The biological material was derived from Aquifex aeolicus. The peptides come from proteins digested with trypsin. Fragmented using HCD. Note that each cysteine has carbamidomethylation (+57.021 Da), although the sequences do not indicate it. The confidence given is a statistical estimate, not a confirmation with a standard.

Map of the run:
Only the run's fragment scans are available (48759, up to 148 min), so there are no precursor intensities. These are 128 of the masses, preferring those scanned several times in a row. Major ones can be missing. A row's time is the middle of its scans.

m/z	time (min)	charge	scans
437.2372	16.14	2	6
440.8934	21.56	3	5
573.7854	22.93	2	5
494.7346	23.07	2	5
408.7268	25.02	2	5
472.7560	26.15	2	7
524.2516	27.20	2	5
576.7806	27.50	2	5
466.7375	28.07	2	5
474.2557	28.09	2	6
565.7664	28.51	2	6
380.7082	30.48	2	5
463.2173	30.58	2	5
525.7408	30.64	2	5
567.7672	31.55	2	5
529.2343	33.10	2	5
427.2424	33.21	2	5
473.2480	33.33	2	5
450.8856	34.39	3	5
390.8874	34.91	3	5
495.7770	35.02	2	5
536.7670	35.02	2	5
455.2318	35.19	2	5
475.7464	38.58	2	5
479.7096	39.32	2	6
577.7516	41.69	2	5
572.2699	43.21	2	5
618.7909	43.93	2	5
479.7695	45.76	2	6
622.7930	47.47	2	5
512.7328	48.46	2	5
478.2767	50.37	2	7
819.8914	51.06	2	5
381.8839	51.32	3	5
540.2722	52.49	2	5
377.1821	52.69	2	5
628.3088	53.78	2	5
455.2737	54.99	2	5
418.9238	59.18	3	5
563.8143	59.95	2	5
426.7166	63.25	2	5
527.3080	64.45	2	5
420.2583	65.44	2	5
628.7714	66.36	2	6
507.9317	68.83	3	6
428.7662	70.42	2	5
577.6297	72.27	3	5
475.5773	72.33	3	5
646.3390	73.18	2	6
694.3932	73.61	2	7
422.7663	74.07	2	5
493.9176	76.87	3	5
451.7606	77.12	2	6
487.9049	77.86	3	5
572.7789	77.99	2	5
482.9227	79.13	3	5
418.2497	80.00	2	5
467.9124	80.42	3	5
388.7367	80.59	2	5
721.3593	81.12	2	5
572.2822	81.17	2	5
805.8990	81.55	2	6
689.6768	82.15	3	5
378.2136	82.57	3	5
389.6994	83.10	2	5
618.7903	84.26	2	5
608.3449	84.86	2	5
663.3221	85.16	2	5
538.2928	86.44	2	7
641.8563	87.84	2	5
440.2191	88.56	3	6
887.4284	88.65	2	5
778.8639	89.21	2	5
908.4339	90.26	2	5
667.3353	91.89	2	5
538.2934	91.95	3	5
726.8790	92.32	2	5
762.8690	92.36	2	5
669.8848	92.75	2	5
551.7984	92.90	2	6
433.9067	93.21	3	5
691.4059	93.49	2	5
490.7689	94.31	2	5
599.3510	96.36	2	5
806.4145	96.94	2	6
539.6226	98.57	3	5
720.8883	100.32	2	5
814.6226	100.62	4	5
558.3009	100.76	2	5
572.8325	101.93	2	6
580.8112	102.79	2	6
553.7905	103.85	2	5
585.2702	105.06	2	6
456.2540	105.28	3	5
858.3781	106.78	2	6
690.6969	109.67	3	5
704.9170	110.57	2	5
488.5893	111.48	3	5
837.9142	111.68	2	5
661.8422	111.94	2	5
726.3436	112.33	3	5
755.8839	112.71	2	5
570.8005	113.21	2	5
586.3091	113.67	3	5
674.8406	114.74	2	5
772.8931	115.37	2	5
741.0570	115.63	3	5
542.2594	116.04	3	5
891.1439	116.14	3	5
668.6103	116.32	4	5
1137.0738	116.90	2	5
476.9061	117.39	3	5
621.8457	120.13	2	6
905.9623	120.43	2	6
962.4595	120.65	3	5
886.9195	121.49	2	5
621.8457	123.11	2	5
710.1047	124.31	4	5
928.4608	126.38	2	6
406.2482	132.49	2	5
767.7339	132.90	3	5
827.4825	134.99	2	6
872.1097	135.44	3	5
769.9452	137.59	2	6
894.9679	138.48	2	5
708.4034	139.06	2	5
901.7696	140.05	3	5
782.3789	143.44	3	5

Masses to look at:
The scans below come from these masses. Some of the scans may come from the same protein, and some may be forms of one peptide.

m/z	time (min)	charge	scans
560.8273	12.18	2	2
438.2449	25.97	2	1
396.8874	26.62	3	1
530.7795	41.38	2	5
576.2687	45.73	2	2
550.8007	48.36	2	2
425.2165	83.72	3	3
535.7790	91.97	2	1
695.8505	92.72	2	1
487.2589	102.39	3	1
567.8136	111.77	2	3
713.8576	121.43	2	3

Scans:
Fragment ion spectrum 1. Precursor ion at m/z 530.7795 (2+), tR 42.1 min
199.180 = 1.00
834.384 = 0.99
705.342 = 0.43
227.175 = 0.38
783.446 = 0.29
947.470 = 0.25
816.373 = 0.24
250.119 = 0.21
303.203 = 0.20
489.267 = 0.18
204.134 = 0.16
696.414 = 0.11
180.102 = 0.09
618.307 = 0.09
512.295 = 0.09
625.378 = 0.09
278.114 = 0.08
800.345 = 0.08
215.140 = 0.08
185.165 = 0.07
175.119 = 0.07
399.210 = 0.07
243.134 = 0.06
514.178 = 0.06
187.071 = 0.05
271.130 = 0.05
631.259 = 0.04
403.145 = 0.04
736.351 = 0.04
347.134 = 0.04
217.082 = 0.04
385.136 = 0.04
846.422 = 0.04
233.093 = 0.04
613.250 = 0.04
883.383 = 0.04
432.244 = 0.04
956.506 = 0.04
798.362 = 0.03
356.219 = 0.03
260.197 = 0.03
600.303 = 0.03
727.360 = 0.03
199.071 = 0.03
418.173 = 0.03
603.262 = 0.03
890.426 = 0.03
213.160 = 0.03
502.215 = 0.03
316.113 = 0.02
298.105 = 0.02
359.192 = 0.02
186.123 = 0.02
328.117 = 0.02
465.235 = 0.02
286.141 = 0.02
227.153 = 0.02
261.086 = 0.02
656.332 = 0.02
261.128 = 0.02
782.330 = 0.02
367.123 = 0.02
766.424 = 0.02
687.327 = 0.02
Candidate peptides:
1) LLESEGEVGK, very high, 99%
Protein: Endoribonuclease YicC-like C-terminal domain-containing protein (aq_771, O66970)
Peaks accounted for:
* 199.180 = a2
* 834.384 = y8
* 705.342 = y7
* 227.175 = b2
* 947.470 = y9
* 816.373 = y8-18
* 303.203 = y3
* 489.267 = y5
* 204.134 = y2
* 618.307 = y6
* 215.140 = LE-28 internal
* 243.134 = LE internal
* 187.071 = EG internal
* 403.145 = ESEG internal
* 217.082 = ES internal
* 432.244 = y4
* 356.219 = b3
* 600.303 = y6-18
* 199.071 = ES-18 internal
* 316.113 = EGE internal
* 298.105 = EGE-18 internal
* 186.123 = y2-18
* 465.235 = y9-18^2
* 286.141 = GEV internal
* 687.327 = y7-18
Further peaks fit a co-eluting peptide: NYSAIISHR (2+, m/z 530.78): y1 175.119, b2 278.114, y3 399.210, y4 512.295, y5 625.378, y6 696.414, y7 783.446

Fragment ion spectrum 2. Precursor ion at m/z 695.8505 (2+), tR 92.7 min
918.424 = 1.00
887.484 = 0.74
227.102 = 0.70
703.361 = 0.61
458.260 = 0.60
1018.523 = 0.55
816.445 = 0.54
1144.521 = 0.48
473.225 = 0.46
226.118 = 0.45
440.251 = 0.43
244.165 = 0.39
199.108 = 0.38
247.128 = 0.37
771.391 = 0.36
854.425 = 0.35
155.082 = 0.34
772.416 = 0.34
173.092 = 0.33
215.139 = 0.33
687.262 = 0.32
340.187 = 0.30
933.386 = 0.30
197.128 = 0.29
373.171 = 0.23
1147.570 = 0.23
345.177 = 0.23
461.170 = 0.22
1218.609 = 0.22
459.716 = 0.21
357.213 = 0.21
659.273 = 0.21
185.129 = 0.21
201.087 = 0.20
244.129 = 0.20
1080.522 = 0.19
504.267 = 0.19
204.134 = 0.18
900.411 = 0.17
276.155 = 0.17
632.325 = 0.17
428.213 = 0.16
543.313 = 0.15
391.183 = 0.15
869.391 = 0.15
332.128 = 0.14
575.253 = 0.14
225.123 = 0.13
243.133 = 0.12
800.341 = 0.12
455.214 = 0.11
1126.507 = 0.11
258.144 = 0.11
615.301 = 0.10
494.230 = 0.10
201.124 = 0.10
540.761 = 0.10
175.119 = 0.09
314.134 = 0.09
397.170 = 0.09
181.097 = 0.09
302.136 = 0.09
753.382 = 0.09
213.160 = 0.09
Candidate peptides:
1) ATAEMALAQLDEK, very high, 99%
Protein: Motility protein A (motA, O67122)
Peaks accounted for:
* 887.484 = y8
* 703.361 = y6
* 1018.523 = y9
* 816.445 = y7
* 226.118 = b3-18
* 155.082 = b2-18
* 173.092 = b2
* 373.171 = b4
* 1147.570 = y10
* 345.177 = a4
* 1218.609 = y11
* 244.129 = b3
* 504.267 = y4
* 276.155 = y2
* 632.325 = y5
* 428.213 = AQLD internal
* 391.183 = y3
* 332.128 = AEM internal
* 575.253 = b6
* 258.144 = y2-18
* 615.301 = y5-17
* 302.136 = TAE internal
Further peaks fit a co-eluting peptide: KDITPTDM[Oxidation]PELD (2+, m/z 695.82): y2 247.128, b3 357.213, b4 458.260, y4 473.225, b7 771.391, b8 918.424, y8 933.386, b10 1144.521

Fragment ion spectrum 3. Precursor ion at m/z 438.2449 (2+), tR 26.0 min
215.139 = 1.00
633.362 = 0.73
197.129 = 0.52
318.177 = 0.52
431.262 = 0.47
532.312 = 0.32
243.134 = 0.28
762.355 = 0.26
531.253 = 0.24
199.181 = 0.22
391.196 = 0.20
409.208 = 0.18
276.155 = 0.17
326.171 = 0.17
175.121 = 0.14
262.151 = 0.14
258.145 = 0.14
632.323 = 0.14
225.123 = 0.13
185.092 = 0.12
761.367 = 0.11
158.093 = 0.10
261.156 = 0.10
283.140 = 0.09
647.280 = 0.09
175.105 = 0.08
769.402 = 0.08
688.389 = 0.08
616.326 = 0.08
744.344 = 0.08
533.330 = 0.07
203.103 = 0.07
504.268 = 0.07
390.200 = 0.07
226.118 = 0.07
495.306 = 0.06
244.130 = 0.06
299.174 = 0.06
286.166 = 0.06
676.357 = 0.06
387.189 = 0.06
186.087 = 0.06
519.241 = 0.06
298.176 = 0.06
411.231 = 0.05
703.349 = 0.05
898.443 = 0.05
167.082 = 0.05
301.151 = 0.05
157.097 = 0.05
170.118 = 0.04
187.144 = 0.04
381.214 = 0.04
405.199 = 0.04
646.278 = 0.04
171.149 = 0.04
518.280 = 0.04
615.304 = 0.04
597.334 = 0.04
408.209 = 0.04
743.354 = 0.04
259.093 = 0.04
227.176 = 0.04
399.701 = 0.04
Candidate peptides:
1) EITTLGNK, very high, 99%
Protein: Endoribonuclease YicC-like C-terminal domain-containing protein (aq_771, O66970)
Peaks accounted for:
* 215.139 = a2
* 633.362 = y6
* 318.177 = y3
* 431.262 = y4
* 532.312 = y5
* 243.134 = b2
* 326.171 = b3-18
* 258.145 = y5-17^2
* 225.123 = b2-18
* 185.092 = TT-18 internal
* 261.156 = y2
* 616.326 = y6-17
* 203.103 = TT internal
* 244.130 = y2-17
* 301.151 = y3-17

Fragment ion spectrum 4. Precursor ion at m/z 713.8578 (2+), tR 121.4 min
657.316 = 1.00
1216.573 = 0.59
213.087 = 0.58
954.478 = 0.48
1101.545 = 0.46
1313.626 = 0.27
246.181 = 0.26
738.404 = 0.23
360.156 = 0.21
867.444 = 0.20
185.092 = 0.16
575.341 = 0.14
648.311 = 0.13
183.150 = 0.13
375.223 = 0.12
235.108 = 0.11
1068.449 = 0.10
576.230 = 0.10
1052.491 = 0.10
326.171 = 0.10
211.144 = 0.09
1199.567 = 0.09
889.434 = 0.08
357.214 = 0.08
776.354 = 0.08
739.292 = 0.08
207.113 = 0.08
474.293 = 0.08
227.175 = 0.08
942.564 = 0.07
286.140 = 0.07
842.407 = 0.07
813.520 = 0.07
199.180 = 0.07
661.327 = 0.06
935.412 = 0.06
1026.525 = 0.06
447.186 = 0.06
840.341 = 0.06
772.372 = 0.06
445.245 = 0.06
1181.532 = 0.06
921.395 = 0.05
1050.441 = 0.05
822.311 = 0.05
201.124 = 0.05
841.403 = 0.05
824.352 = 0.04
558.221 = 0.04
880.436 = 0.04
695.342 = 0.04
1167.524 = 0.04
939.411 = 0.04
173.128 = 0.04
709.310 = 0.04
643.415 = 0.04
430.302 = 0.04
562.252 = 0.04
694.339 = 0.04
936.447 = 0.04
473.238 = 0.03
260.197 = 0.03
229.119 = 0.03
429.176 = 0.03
Candidate peptides:
1) IPDFSEYTVEVK, very high, 99%
Protein: Endoribonuclease YicC-like C-terminal domain-containing protein (aq_771, O66970)
Peaks accounted for:
* 657.316 = y11^2
* 1216.573 = y10
* 213.087 = PD internal
* 954.478 = y8
* 1101.545 = y9
* 1313.626 = y11
* 246.181 = y2
* 738.404 = y6
* 360.156 = PDF internal
* 867.444 = y7
* 185.092 = PD-28 internal
* 575.341 = y5
* 648.311 = y11-18^2
* 183.150 = a2
* 375.223 = y3
* 235.108 = FS internal
* 576.230 = PDFSE internal
* 1052.491 = b9
* 326.171 = b3
* 211.144 = b2
* 357.214 = y3-18
* 739.292 = PDFSEY internal
* 207.113 = FS-28 internal
* 474.293 = y4
* 935.412 = b8-18
* 447.186 = PDFS internal
* 445.245 = a4
* 1181.532 = b10
* 201.124 = TV internal
* 173.128 = TV-28 internal
* 473.238 = b4
* 229.119 = VE internal

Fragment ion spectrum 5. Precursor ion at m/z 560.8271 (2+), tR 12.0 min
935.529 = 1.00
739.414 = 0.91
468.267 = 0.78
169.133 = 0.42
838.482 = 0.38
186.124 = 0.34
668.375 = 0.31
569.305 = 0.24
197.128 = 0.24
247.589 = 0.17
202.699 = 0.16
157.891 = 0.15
Candidate peptides:
1) GKPVAVVGHEK, very high, 99%
Protein: Acetyl-coenzyme A carboxylase carboxyl transferase subunit alpha (accA, O67260)
Peaks accounted for:
* 935.529 = y9
* 739.414 = y7
* 468.267 = y9^2
* 169.133 = PV-28 internal
* 838.482 = y8
* 186.124 = b2
* 668.375 = y6
* 569.305 = y5
* 197.128 = PV internal

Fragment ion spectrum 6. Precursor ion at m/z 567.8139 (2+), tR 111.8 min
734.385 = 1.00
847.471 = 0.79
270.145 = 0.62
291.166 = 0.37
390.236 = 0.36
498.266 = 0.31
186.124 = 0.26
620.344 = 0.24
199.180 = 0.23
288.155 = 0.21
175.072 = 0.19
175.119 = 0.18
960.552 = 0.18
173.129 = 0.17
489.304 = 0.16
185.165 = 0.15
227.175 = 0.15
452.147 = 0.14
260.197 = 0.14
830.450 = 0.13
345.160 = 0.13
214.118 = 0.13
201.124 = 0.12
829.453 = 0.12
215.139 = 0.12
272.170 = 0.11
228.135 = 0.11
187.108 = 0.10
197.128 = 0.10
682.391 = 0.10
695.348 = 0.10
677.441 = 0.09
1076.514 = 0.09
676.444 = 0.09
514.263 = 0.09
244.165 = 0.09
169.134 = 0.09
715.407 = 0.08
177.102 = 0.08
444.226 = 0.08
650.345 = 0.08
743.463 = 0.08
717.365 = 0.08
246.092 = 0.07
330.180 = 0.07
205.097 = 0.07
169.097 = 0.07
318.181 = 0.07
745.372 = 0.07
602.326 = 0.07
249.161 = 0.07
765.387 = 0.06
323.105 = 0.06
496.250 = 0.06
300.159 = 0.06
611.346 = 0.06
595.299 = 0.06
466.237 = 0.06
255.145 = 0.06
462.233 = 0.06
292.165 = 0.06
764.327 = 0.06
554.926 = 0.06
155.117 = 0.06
Candidate peptides:
1) SSLLNMVVGSK, very high, 99%
Protein: Probable GTP-binding protein EngB (engB, O67679)
Peaks accounted for:
* 734.385 = y7
* 847.471 = y8
* 270.145 = b3-18
* 291.166 = y3
* 390.236 = y4
* 620.344 = y6
* 199.180 = LL-28 internal
* 288.155 = b3
* 175.072 = b2
* 960.552 = y9
* 173.129 = SL-28 internal
* 489.304 = y5
* 227.175 = LL internal
* 830.450 = y8-17
* 345.160 = NMV internal
* 201.124 = SL internal
* 829.453 = y8-18
* 228.135 = LN internal
* 444.226 = NMVV internal
* 717.365 = y7-17
* 246.092 = NM internal
* 602.326 = y6-18

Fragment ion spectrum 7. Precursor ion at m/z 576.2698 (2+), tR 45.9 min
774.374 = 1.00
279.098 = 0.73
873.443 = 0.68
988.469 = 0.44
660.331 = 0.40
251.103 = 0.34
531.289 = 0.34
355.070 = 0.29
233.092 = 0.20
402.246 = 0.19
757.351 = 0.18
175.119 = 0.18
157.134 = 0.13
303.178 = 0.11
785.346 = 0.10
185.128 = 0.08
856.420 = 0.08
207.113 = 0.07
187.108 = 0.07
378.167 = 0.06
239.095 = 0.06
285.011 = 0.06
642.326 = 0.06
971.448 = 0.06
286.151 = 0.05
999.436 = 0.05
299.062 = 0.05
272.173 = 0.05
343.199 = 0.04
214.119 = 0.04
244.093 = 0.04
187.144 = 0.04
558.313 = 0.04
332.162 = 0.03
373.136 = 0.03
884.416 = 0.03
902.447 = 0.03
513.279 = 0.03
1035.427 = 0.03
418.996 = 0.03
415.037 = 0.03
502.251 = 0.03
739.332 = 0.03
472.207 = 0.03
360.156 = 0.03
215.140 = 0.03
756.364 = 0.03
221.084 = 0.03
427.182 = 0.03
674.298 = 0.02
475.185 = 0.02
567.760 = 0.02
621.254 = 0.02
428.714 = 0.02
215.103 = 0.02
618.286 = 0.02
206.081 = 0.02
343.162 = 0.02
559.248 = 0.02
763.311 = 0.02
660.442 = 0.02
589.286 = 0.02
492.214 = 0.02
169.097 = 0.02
Candidate peptides:
1) YDVNEEVQR, very high, 99%
Protein: Endoribonuclease YicC-like C-terminal domain-containing protein (aq_771, O66970)
Peaks accounted for:
* 774.374 = y6
* 279.098 = b2
* 873.443 = y7
* 988.469 = y8
* 660.331 = y5
* 251.103 = a2
* 531.289 = y4
* 402.246 = y3
* 757.351 = y6-17
* 175.119 = y1
* 303.178 = y2
* 856.420 = y7-17
* 187.108 = DV-28 internal
* 378.167 = b3
* 642.326 = y5-18
* 971.448 = y8-17
* 286.151 = y2-17
* 214.119 = VN internal
* 244.093 = NE internal
* 373.136 = NEE internal
* 513.279 = y4-18
* 472.207 = VNEE internal
* 360.156 = b3-18
* 756.364 = y6-18
* 475.185 = b4-17
* 567.760 = precursor-17^2
* 621.254 = b5
* 428.714 = y7-17^2
* 215.103 = DV internal
* 343.162 = VNE internal
* 492.214 = b4

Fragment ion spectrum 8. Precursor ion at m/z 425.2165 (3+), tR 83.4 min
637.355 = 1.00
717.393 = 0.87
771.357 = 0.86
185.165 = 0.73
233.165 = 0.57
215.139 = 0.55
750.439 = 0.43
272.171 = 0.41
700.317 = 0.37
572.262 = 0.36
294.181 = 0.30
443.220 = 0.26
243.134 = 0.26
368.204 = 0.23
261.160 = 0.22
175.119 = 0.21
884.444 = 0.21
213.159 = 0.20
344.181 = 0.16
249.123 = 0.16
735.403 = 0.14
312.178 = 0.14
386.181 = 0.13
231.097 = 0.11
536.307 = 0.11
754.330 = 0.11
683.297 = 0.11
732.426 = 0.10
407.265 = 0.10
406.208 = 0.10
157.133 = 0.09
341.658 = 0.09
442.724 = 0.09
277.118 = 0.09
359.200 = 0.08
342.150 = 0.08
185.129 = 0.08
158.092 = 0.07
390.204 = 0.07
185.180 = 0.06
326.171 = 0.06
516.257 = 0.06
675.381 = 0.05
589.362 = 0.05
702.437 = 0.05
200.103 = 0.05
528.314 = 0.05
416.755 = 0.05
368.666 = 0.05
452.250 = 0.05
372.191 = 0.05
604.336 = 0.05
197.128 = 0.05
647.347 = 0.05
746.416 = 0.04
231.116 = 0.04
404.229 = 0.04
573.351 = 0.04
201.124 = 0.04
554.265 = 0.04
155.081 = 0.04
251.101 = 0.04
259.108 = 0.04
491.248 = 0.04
Candidate peptides:
1) LEFLAQEMHR, very high, 99%
Protein: Endoribonuclease YicC-like C-terminal domain-containing protein (aq_771, O66970)
Peaks accounted for:
* 771.357 = y6
* 215.139 = a2
* 700.317 = y5
* 572.262 = y4
* 443.220 = y3
* 243.134 = b2
* 175.119 = y1
* 884.444 = y7
* 312.178 = y2
* 386.181 = y6^2
* 754.330 = y6-17
* 683.297 = y5-17
* 341.658 = y5-18^2
* 442.724 = y7^2
* 342.150 = y5-17^2
* 158.092 = y1-17
* 390.204 = b3
* 516.257 = y8^2
* 372.191 = b3-18
Further peaks fit a co-eluting peptide: VLTEIFK (2+, m/z 425.26): b2 213.159, y2 294.181, y3 407.265, y4 536.307, y5 637.355, y6 750.439

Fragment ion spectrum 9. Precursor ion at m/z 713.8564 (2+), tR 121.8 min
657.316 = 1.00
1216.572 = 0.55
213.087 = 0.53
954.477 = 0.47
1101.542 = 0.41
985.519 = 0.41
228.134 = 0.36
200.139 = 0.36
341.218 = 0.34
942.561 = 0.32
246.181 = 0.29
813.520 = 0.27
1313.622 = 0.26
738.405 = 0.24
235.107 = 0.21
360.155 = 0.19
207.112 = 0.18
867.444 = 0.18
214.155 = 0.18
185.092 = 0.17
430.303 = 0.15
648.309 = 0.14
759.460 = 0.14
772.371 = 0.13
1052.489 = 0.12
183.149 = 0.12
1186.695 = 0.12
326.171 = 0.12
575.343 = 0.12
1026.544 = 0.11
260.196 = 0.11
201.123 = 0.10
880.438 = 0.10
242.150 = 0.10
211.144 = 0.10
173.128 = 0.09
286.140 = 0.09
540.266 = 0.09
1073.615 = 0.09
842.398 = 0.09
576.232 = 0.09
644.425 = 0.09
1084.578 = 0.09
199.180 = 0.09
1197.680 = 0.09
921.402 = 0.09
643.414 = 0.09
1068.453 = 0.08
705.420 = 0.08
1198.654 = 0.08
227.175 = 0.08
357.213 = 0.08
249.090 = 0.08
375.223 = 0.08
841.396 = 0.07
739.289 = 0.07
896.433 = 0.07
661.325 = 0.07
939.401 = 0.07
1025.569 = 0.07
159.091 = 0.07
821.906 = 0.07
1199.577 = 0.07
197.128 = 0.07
The same precursor as scan 4 and at about the same time. The peaks in common include that scan's y5, y6, y7, y8, y9, y10, y11 and y11^2.
Candidate peptides:
1) IPDFSEYTVEVK, very high, 99%
Protein: Endoribonuclease YicC-like C-terminal domain-containing protein (aq_771, O66970)
Peaks accounted for:
* 657.316 = y11^2
* 1216.572 = y10
* 954.477 = y8
* 1101.542 = y9
* 246.181 = y2
* 1313.622 = y11
* 738.405 = y6
* 360.155 = PDF internal
* 867.444 = y7
* 648.309 = y11-18^2
* 1052.489 = b9
* 183.149 = a2
* 326.171 = b3
* 575.343 = y5
* 211.144 = b2
* 576.232 = PDFSE internal
* 357.213 = y3-18
* 375.223 = y3
* 739.289 = PDFSEY internal

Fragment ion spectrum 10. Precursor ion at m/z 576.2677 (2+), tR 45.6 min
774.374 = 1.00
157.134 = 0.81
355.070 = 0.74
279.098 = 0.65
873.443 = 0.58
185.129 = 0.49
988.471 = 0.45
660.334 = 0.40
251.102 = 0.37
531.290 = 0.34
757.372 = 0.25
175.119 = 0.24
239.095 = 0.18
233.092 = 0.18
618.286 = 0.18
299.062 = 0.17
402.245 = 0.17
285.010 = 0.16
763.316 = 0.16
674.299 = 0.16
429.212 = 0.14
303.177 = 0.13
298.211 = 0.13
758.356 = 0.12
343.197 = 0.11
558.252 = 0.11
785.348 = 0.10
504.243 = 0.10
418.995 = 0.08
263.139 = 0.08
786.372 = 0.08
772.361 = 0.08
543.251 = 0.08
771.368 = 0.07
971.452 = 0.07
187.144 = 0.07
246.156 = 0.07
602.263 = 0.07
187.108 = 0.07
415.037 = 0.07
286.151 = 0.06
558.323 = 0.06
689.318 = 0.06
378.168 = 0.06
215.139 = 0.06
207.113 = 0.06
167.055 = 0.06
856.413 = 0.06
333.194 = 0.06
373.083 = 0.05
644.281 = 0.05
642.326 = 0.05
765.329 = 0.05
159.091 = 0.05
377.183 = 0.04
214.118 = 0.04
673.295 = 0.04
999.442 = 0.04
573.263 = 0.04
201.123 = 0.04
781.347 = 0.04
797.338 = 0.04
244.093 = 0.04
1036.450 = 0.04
The same precursor as scan 7 and at about the same time. The peaks in common include that scan's y1, y2, y3, y4, y5, y6, y7 and y8.
Candidate peptides:
1) YDVNEEVQR, very high, 99%
Protein: Endoribonuclease YicC-like C-terminal domain-containing protein (aq_771, O66970)
Peaks accounted for:
* 774.374 = y6
* 279.098 = b2
* 873.443 = y7
* 988.471 = y8
* 660.334 = y5
* 251.102 = a2
* 531.290 = y4
* 175.119 = y1
* 402.245 = y3
* 303.177 = y2
* 971.452 = y8-17
* 286.151 = y2-17
* 378.168 = b3
* 856.413 = y7-17
* 642.326 = y5-18
* 214.118 = VN internal
* 244.093 = NE internal

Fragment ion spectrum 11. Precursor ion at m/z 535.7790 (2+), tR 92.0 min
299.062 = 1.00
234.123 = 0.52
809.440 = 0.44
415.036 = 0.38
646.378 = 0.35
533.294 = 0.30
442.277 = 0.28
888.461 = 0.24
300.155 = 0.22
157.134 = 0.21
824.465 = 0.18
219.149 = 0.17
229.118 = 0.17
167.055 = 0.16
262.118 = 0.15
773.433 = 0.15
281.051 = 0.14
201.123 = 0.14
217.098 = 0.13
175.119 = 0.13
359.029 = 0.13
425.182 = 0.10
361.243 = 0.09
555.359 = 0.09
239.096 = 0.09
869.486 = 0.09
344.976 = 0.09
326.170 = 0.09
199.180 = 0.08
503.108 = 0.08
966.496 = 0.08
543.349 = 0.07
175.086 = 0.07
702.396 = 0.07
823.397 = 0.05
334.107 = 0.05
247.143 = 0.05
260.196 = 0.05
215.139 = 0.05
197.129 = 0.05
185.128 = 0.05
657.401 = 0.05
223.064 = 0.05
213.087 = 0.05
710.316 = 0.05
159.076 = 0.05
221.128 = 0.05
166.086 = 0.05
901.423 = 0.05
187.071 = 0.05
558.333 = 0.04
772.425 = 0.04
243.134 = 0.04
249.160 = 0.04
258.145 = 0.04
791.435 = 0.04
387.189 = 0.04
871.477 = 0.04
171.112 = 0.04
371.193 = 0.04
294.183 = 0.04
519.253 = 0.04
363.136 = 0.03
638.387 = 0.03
Candidate peptides:
1) NFYIGDTLK, very high, 99%
Protein: Uncharacterized protein aq_155 (aq_155, O66545)
Peaks accounted for:
* 234.123 = a2
* 809.440 = y7
* 646.378 = y6
* 533.294 = y5
* 262.118 = b2
* 425.182 = b3
* 361.243 = y3
* 260.196 = y2
* 710.316 = b6
* 258.145 = y5-18^2
* 791.435 = y7-18
* 387.189 = IGDT internal

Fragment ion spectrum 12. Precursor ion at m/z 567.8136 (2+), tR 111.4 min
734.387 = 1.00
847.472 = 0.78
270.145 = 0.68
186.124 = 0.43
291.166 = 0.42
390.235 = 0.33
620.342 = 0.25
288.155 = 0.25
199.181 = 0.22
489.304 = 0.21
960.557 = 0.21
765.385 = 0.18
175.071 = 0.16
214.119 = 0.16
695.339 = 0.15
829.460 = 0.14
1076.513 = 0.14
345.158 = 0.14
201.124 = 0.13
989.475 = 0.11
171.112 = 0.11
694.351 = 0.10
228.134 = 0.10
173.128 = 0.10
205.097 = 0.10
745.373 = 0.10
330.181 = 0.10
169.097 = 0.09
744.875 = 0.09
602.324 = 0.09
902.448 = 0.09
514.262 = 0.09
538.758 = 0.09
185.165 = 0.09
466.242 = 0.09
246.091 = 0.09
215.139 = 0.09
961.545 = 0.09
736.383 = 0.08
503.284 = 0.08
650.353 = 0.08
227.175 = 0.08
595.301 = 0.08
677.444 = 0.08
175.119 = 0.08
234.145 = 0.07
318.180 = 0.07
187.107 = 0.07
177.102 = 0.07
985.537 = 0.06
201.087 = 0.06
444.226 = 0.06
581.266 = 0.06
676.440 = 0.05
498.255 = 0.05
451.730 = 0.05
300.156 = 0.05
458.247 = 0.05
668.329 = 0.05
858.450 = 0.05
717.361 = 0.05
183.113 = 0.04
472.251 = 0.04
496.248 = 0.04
The same precursor as scan 6 and at about the same time. Recurring here: scan 6's b3, y3, y4, y5, y6, y7, y8 and y9.
Candidate peptides:
1) SSLLNMVVGSK, very high, 99%
Protein: Probable GTP-binding protein EngB (engB, O67679)
Peaks accounted for:
* 734.387 = y7
* 847.472 = y8
* 270.145 = b3-18
* 291.166 = y3
* 390.235 = y4
* 620.342 = y6
* 288.155 = b3
* 199.181 = LL-28 internal
* 489.304 = y5
* 960.557 = y9
* 175.071 = b2
* 829.460 = y8-18
* 345.158 = NMV internal
* 201.124 = SL internal
* 228.134 = LN internal
* 173.128 = SL-28 internal
* 246.091 = NM internal
* 227.175 = LL internal
* 234.145 = y2
* 444.226 = NMVV internal
* 498.255 = b5-17
* 458.247 = LNMV internal
* 717.361 = y7-17
* 183.113 = SL-18 internal
Further peaks fit a co-eluting peptide: NVVAEISSHALDQYR (3+, m/z 567.96): y1 175.119, b2 214.119, y3 466.242, y4 581.266, y5 694.351, y6 765.385, y7 902.448, y8 989.475, y9 1076.513

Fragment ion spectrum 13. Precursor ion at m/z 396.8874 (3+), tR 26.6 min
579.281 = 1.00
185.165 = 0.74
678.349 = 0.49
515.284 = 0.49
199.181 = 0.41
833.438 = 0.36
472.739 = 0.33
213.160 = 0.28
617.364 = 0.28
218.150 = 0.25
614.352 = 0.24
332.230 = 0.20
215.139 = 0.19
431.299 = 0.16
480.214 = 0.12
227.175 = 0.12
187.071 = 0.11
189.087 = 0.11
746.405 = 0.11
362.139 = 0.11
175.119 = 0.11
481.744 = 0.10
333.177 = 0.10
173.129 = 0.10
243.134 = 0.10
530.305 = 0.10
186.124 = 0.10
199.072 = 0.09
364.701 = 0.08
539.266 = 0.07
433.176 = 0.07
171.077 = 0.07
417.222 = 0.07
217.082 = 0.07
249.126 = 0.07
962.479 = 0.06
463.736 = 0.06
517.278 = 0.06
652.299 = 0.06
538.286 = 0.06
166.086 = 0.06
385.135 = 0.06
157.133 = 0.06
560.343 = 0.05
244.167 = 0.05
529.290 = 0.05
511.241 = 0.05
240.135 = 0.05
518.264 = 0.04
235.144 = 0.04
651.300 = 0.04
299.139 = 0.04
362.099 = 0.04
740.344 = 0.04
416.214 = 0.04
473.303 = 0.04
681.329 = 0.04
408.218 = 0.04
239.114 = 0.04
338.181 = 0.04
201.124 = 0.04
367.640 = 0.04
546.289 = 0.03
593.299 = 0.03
Against scan 1, the neutral mass is about 128.10 Da heavier. The peaks in common include that scan's b2. Moved by the same mass: that scan's y2 to 332.230 (y3 here), y3 to 431.299 (y4 here), y4 to 560.343 (y5 here), y5 to 617.364 (y6 here), y6 to 746.405 (y7 here).
Candidate peptides:
1) LLESEGEVGKK, very high, 99%
Protein: Endoribonuclease YicC-like C-terminal domain-containing protein (aq_771, O66970)
Peaks accounted for:
* 199.181 = a2
* 833.438 = y8
* 472.739 = y9-18^2
* 617.364 = y6
* 332.230 = y3
* 431.299 = y4
* 227.175 = b2
* 746.405 = y7
* 481.744 = y9^2
* 364.701 = y7-18^2
* 417.222 = y8^2
* 962.479 = y9
* 538.286 = y10^2
* 560.343 = y5
* 740.344 = b7-18
* 408.218 = y8-18^2
Further peaks fit a co-eluting peptide: IVVM[Oxidation]DAK (2+, m/z 396.22): b2 213.160, y2 218.150, y3 333.177, y4 480.214, y5 579.281, y6 678.349

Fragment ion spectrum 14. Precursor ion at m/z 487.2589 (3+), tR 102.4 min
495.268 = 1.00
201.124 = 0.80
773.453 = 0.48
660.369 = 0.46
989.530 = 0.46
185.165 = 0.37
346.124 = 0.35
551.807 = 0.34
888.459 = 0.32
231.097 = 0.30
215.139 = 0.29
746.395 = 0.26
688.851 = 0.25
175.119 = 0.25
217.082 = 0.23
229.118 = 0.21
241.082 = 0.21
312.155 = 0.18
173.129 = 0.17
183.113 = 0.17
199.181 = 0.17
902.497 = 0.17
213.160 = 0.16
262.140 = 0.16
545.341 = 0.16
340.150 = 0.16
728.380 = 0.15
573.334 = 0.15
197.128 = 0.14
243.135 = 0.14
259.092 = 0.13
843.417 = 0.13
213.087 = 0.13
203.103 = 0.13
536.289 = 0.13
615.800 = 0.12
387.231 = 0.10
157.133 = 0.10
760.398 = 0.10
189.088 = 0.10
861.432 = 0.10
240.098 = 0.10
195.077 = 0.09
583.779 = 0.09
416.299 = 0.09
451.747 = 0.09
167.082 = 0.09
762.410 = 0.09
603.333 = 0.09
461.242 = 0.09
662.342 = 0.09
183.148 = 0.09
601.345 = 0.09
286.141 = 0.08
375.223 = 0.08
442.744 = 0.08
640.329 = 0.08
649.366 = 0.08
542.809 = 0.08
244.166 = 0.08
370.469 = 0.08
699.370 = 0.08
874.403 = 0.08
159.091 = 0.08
Candidate peptides:
1) EEVLSELDELRK, very high, 99%
Protein: Acetyl-coenzyme A carboxylase carboxyl transferase subunit alpha (accA, O67260)
Peaks accounted for:
* 495.268 = y8^2
* 773.453 = y6
* 660.369 = y5
* 989.530 = y8
* 551.807 = y9^2
* 231.097 = a2
* 241.082 = b2-18
* 902.497 = y7
* 545.341 = y4
* 340.150 = b3-18
* 259.092 = b2
* 387.231 = y6^2
* 416.299 = y3
* 451.747 = y7^2
* 601.345 = y10^2
* 442.744 = y7-18^2
* 542.809 = y9-18^2

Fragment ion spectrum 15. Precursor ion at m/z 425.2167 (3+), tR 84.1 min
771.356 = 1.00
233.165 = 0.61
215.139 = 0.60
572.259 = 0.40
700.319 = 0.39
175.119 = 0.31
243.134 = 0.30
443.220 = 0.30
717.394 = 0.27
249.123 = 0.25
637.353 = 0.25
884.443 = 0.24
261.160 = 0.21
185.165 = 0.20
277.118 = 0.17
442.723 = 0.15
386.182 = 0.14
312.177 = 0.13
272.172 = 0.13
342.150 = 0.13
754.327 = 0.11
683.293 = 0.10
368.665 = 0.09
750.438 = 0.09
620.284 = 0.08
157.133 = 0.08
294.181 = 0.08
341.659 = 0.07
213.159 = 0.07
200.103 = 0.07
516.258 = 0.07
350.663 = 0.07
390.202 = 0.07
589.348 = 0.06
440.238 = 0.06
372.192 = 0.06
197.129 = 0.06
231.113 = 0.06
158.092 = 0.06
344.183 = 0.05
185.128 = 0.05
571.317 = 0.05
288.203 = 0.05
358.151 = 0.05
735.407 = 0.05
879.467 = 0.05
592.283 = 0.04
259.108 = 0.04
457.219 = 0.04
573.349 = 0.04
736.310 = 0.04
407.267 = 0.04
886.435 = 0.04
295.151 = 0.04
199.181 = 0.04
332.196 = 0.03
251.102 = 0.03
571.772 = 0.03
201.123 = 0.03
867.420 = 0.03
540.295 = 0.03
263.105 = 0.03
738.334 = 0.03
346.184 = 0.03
The same precursor as scan 8. Recurring here: that scan's y3, y4, y5, y6, y6^2, y7, y7^2 and y8^2.
Candidate peptides:
1) LEFLAQEMHR, very high, 99%
Protein: Endoribonuclease YicC-like C-terminal domain-containing protein (aq_771, O66970)
Peaks accounted for:
* 771.356 = y6
* 233.165 = FL-28 internal
* 215.139 = a2
* 572.259 = y4
* 700.319 = y5
* 175.119 = y1
* 243.134 = b2
* 443.220 = y3
* 249.123 = EF-28 internal
* 884.443 = y7
* 261.160 = FL internal
* 277.118 = EF internal
* 442.723 = y7^2
* 386.182 = y6^2
* 312.177 = y2
* 342.150 = y5-17^2
* 754.327 = y6-17
* 683.293 = y5-17
* 157.133 = LA-28 internal
* 341.659 = y5-18^2
* 200.103 = AQ internal
* 516.258 = y8^2
* 350.663 = y5^2
* 390.202 = b3
* 372.192 = b3-18
* 158.092 = y1-17
* 185.128 = LA internal
* 259.108 = EF-18 internal
* 295.151 = y2-17
* 332.196 = FLA internal
* 571.772 = y9-18^2
* 867.420 = y7-17

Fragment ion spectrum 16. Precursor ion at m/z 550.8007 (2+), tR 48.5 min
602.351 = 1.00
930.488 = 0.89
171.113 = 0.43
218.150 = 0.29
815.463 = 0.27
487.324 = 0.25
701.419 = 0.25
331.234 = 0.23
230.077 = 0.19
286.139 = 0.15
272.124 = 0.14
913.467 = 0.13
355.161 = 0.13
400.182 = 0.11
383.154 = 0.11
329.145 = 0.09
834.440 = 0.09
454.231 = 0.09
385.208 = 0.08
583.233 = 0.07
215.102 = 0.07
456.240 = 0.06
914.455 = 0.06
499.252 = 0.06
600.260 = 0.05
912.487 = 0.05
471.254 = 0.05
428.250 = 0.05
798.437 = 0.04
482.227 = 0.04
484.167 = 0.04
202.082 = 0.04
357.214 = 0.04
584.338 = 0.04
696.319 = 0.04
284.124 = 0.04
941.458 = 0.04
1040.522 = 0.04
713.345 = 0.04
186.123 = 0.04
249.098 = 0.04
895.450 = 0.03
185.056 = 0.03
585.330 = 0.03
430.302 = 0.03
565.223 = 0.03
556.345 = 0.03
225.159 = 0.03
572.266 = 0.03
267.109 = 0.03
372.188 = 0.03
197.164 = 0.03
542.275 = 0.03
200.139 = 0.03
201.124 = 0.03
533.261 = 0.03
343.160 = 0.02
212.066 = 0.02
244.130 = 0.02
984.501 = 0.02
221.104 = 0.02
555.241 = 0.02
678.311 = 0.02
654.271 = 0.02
Candidate peptides:
1) AVIAGFGYFR, low, 45%
Protein: Acetyl-coenzyme A carboxylase carboxyl transferase subunit alpha (accA, O67260), if the peptide is right
Peaks accounted for:
* 930.488 = y8
* 171.113 = b2
* 913.467 = y8-17
* 542.275 = y4
Further peaks fit a co-eluting peptide: AVDNVNGVIAK (2+, m/z 550.31): y2 218.150, b3 286.139, y3 331.234, b4 400.182, y4 430.302, y5 487.324, b5 499.252

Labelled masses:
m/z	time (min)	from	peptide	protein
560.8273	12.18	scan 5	GKPVAVVGHEK	accA
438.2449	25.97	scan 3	EITTLGNK	Endoribonuclease YicC-like C-terminal domain-containing protein (O66970)
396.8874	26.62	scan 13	LLESEGEVGKK	Endoribonuclease YicC-like C-terminal domain-containing protein (O66970)
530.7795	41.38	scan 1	LLESEGEVGK	Endoribonuclease YicC-like C-terminal domain-containing protein (O66970)
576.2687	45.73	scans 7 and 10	YDVNEEVQR	Endoribonuclease YicC-like C-terminal domain-containing protein (O66970)
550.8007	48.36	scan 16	AVIAGFGYFR (only a guess)	accA, if the peptide is right
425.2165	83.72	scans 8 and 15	LEFLAQEMHR	Endoribonuclease YicC-like C-terminal domain-containing protein (O66970)
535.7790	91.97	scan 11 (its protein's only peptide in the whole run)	NFYIGDTLK	aq_155 (rests on one peptide)
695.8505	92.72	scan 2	ATAEMALAQLDEK	motA
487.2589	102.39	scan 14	EEVLSELDELRK	accA
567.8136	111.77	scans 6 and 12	SSLLNMVVGSK	engB
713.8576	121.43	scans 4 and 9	IPDFSEYTVEVK	Endoribonuclease YicC-like C-terminal domain-containing protein (O66970)

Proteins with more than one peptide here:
- Scans 1, 3, 4, 7, 8, 9, 10, 13 and 15: 6 peptides of Endoribonuclease YicC-like C-terminal domain-containing protein (aq_771, O66970). These scans cover residues 46-54 and 65-105 of its 119 residues.
- Scans 5 and 14: 2 peptides of Acetyl-coenzyme A carboxylase carboxyl transferase subunit alpha (accA, O67260). These scans cover residues 34-45 and 110-120 of its 323 residues. Scan 16 may belong here too.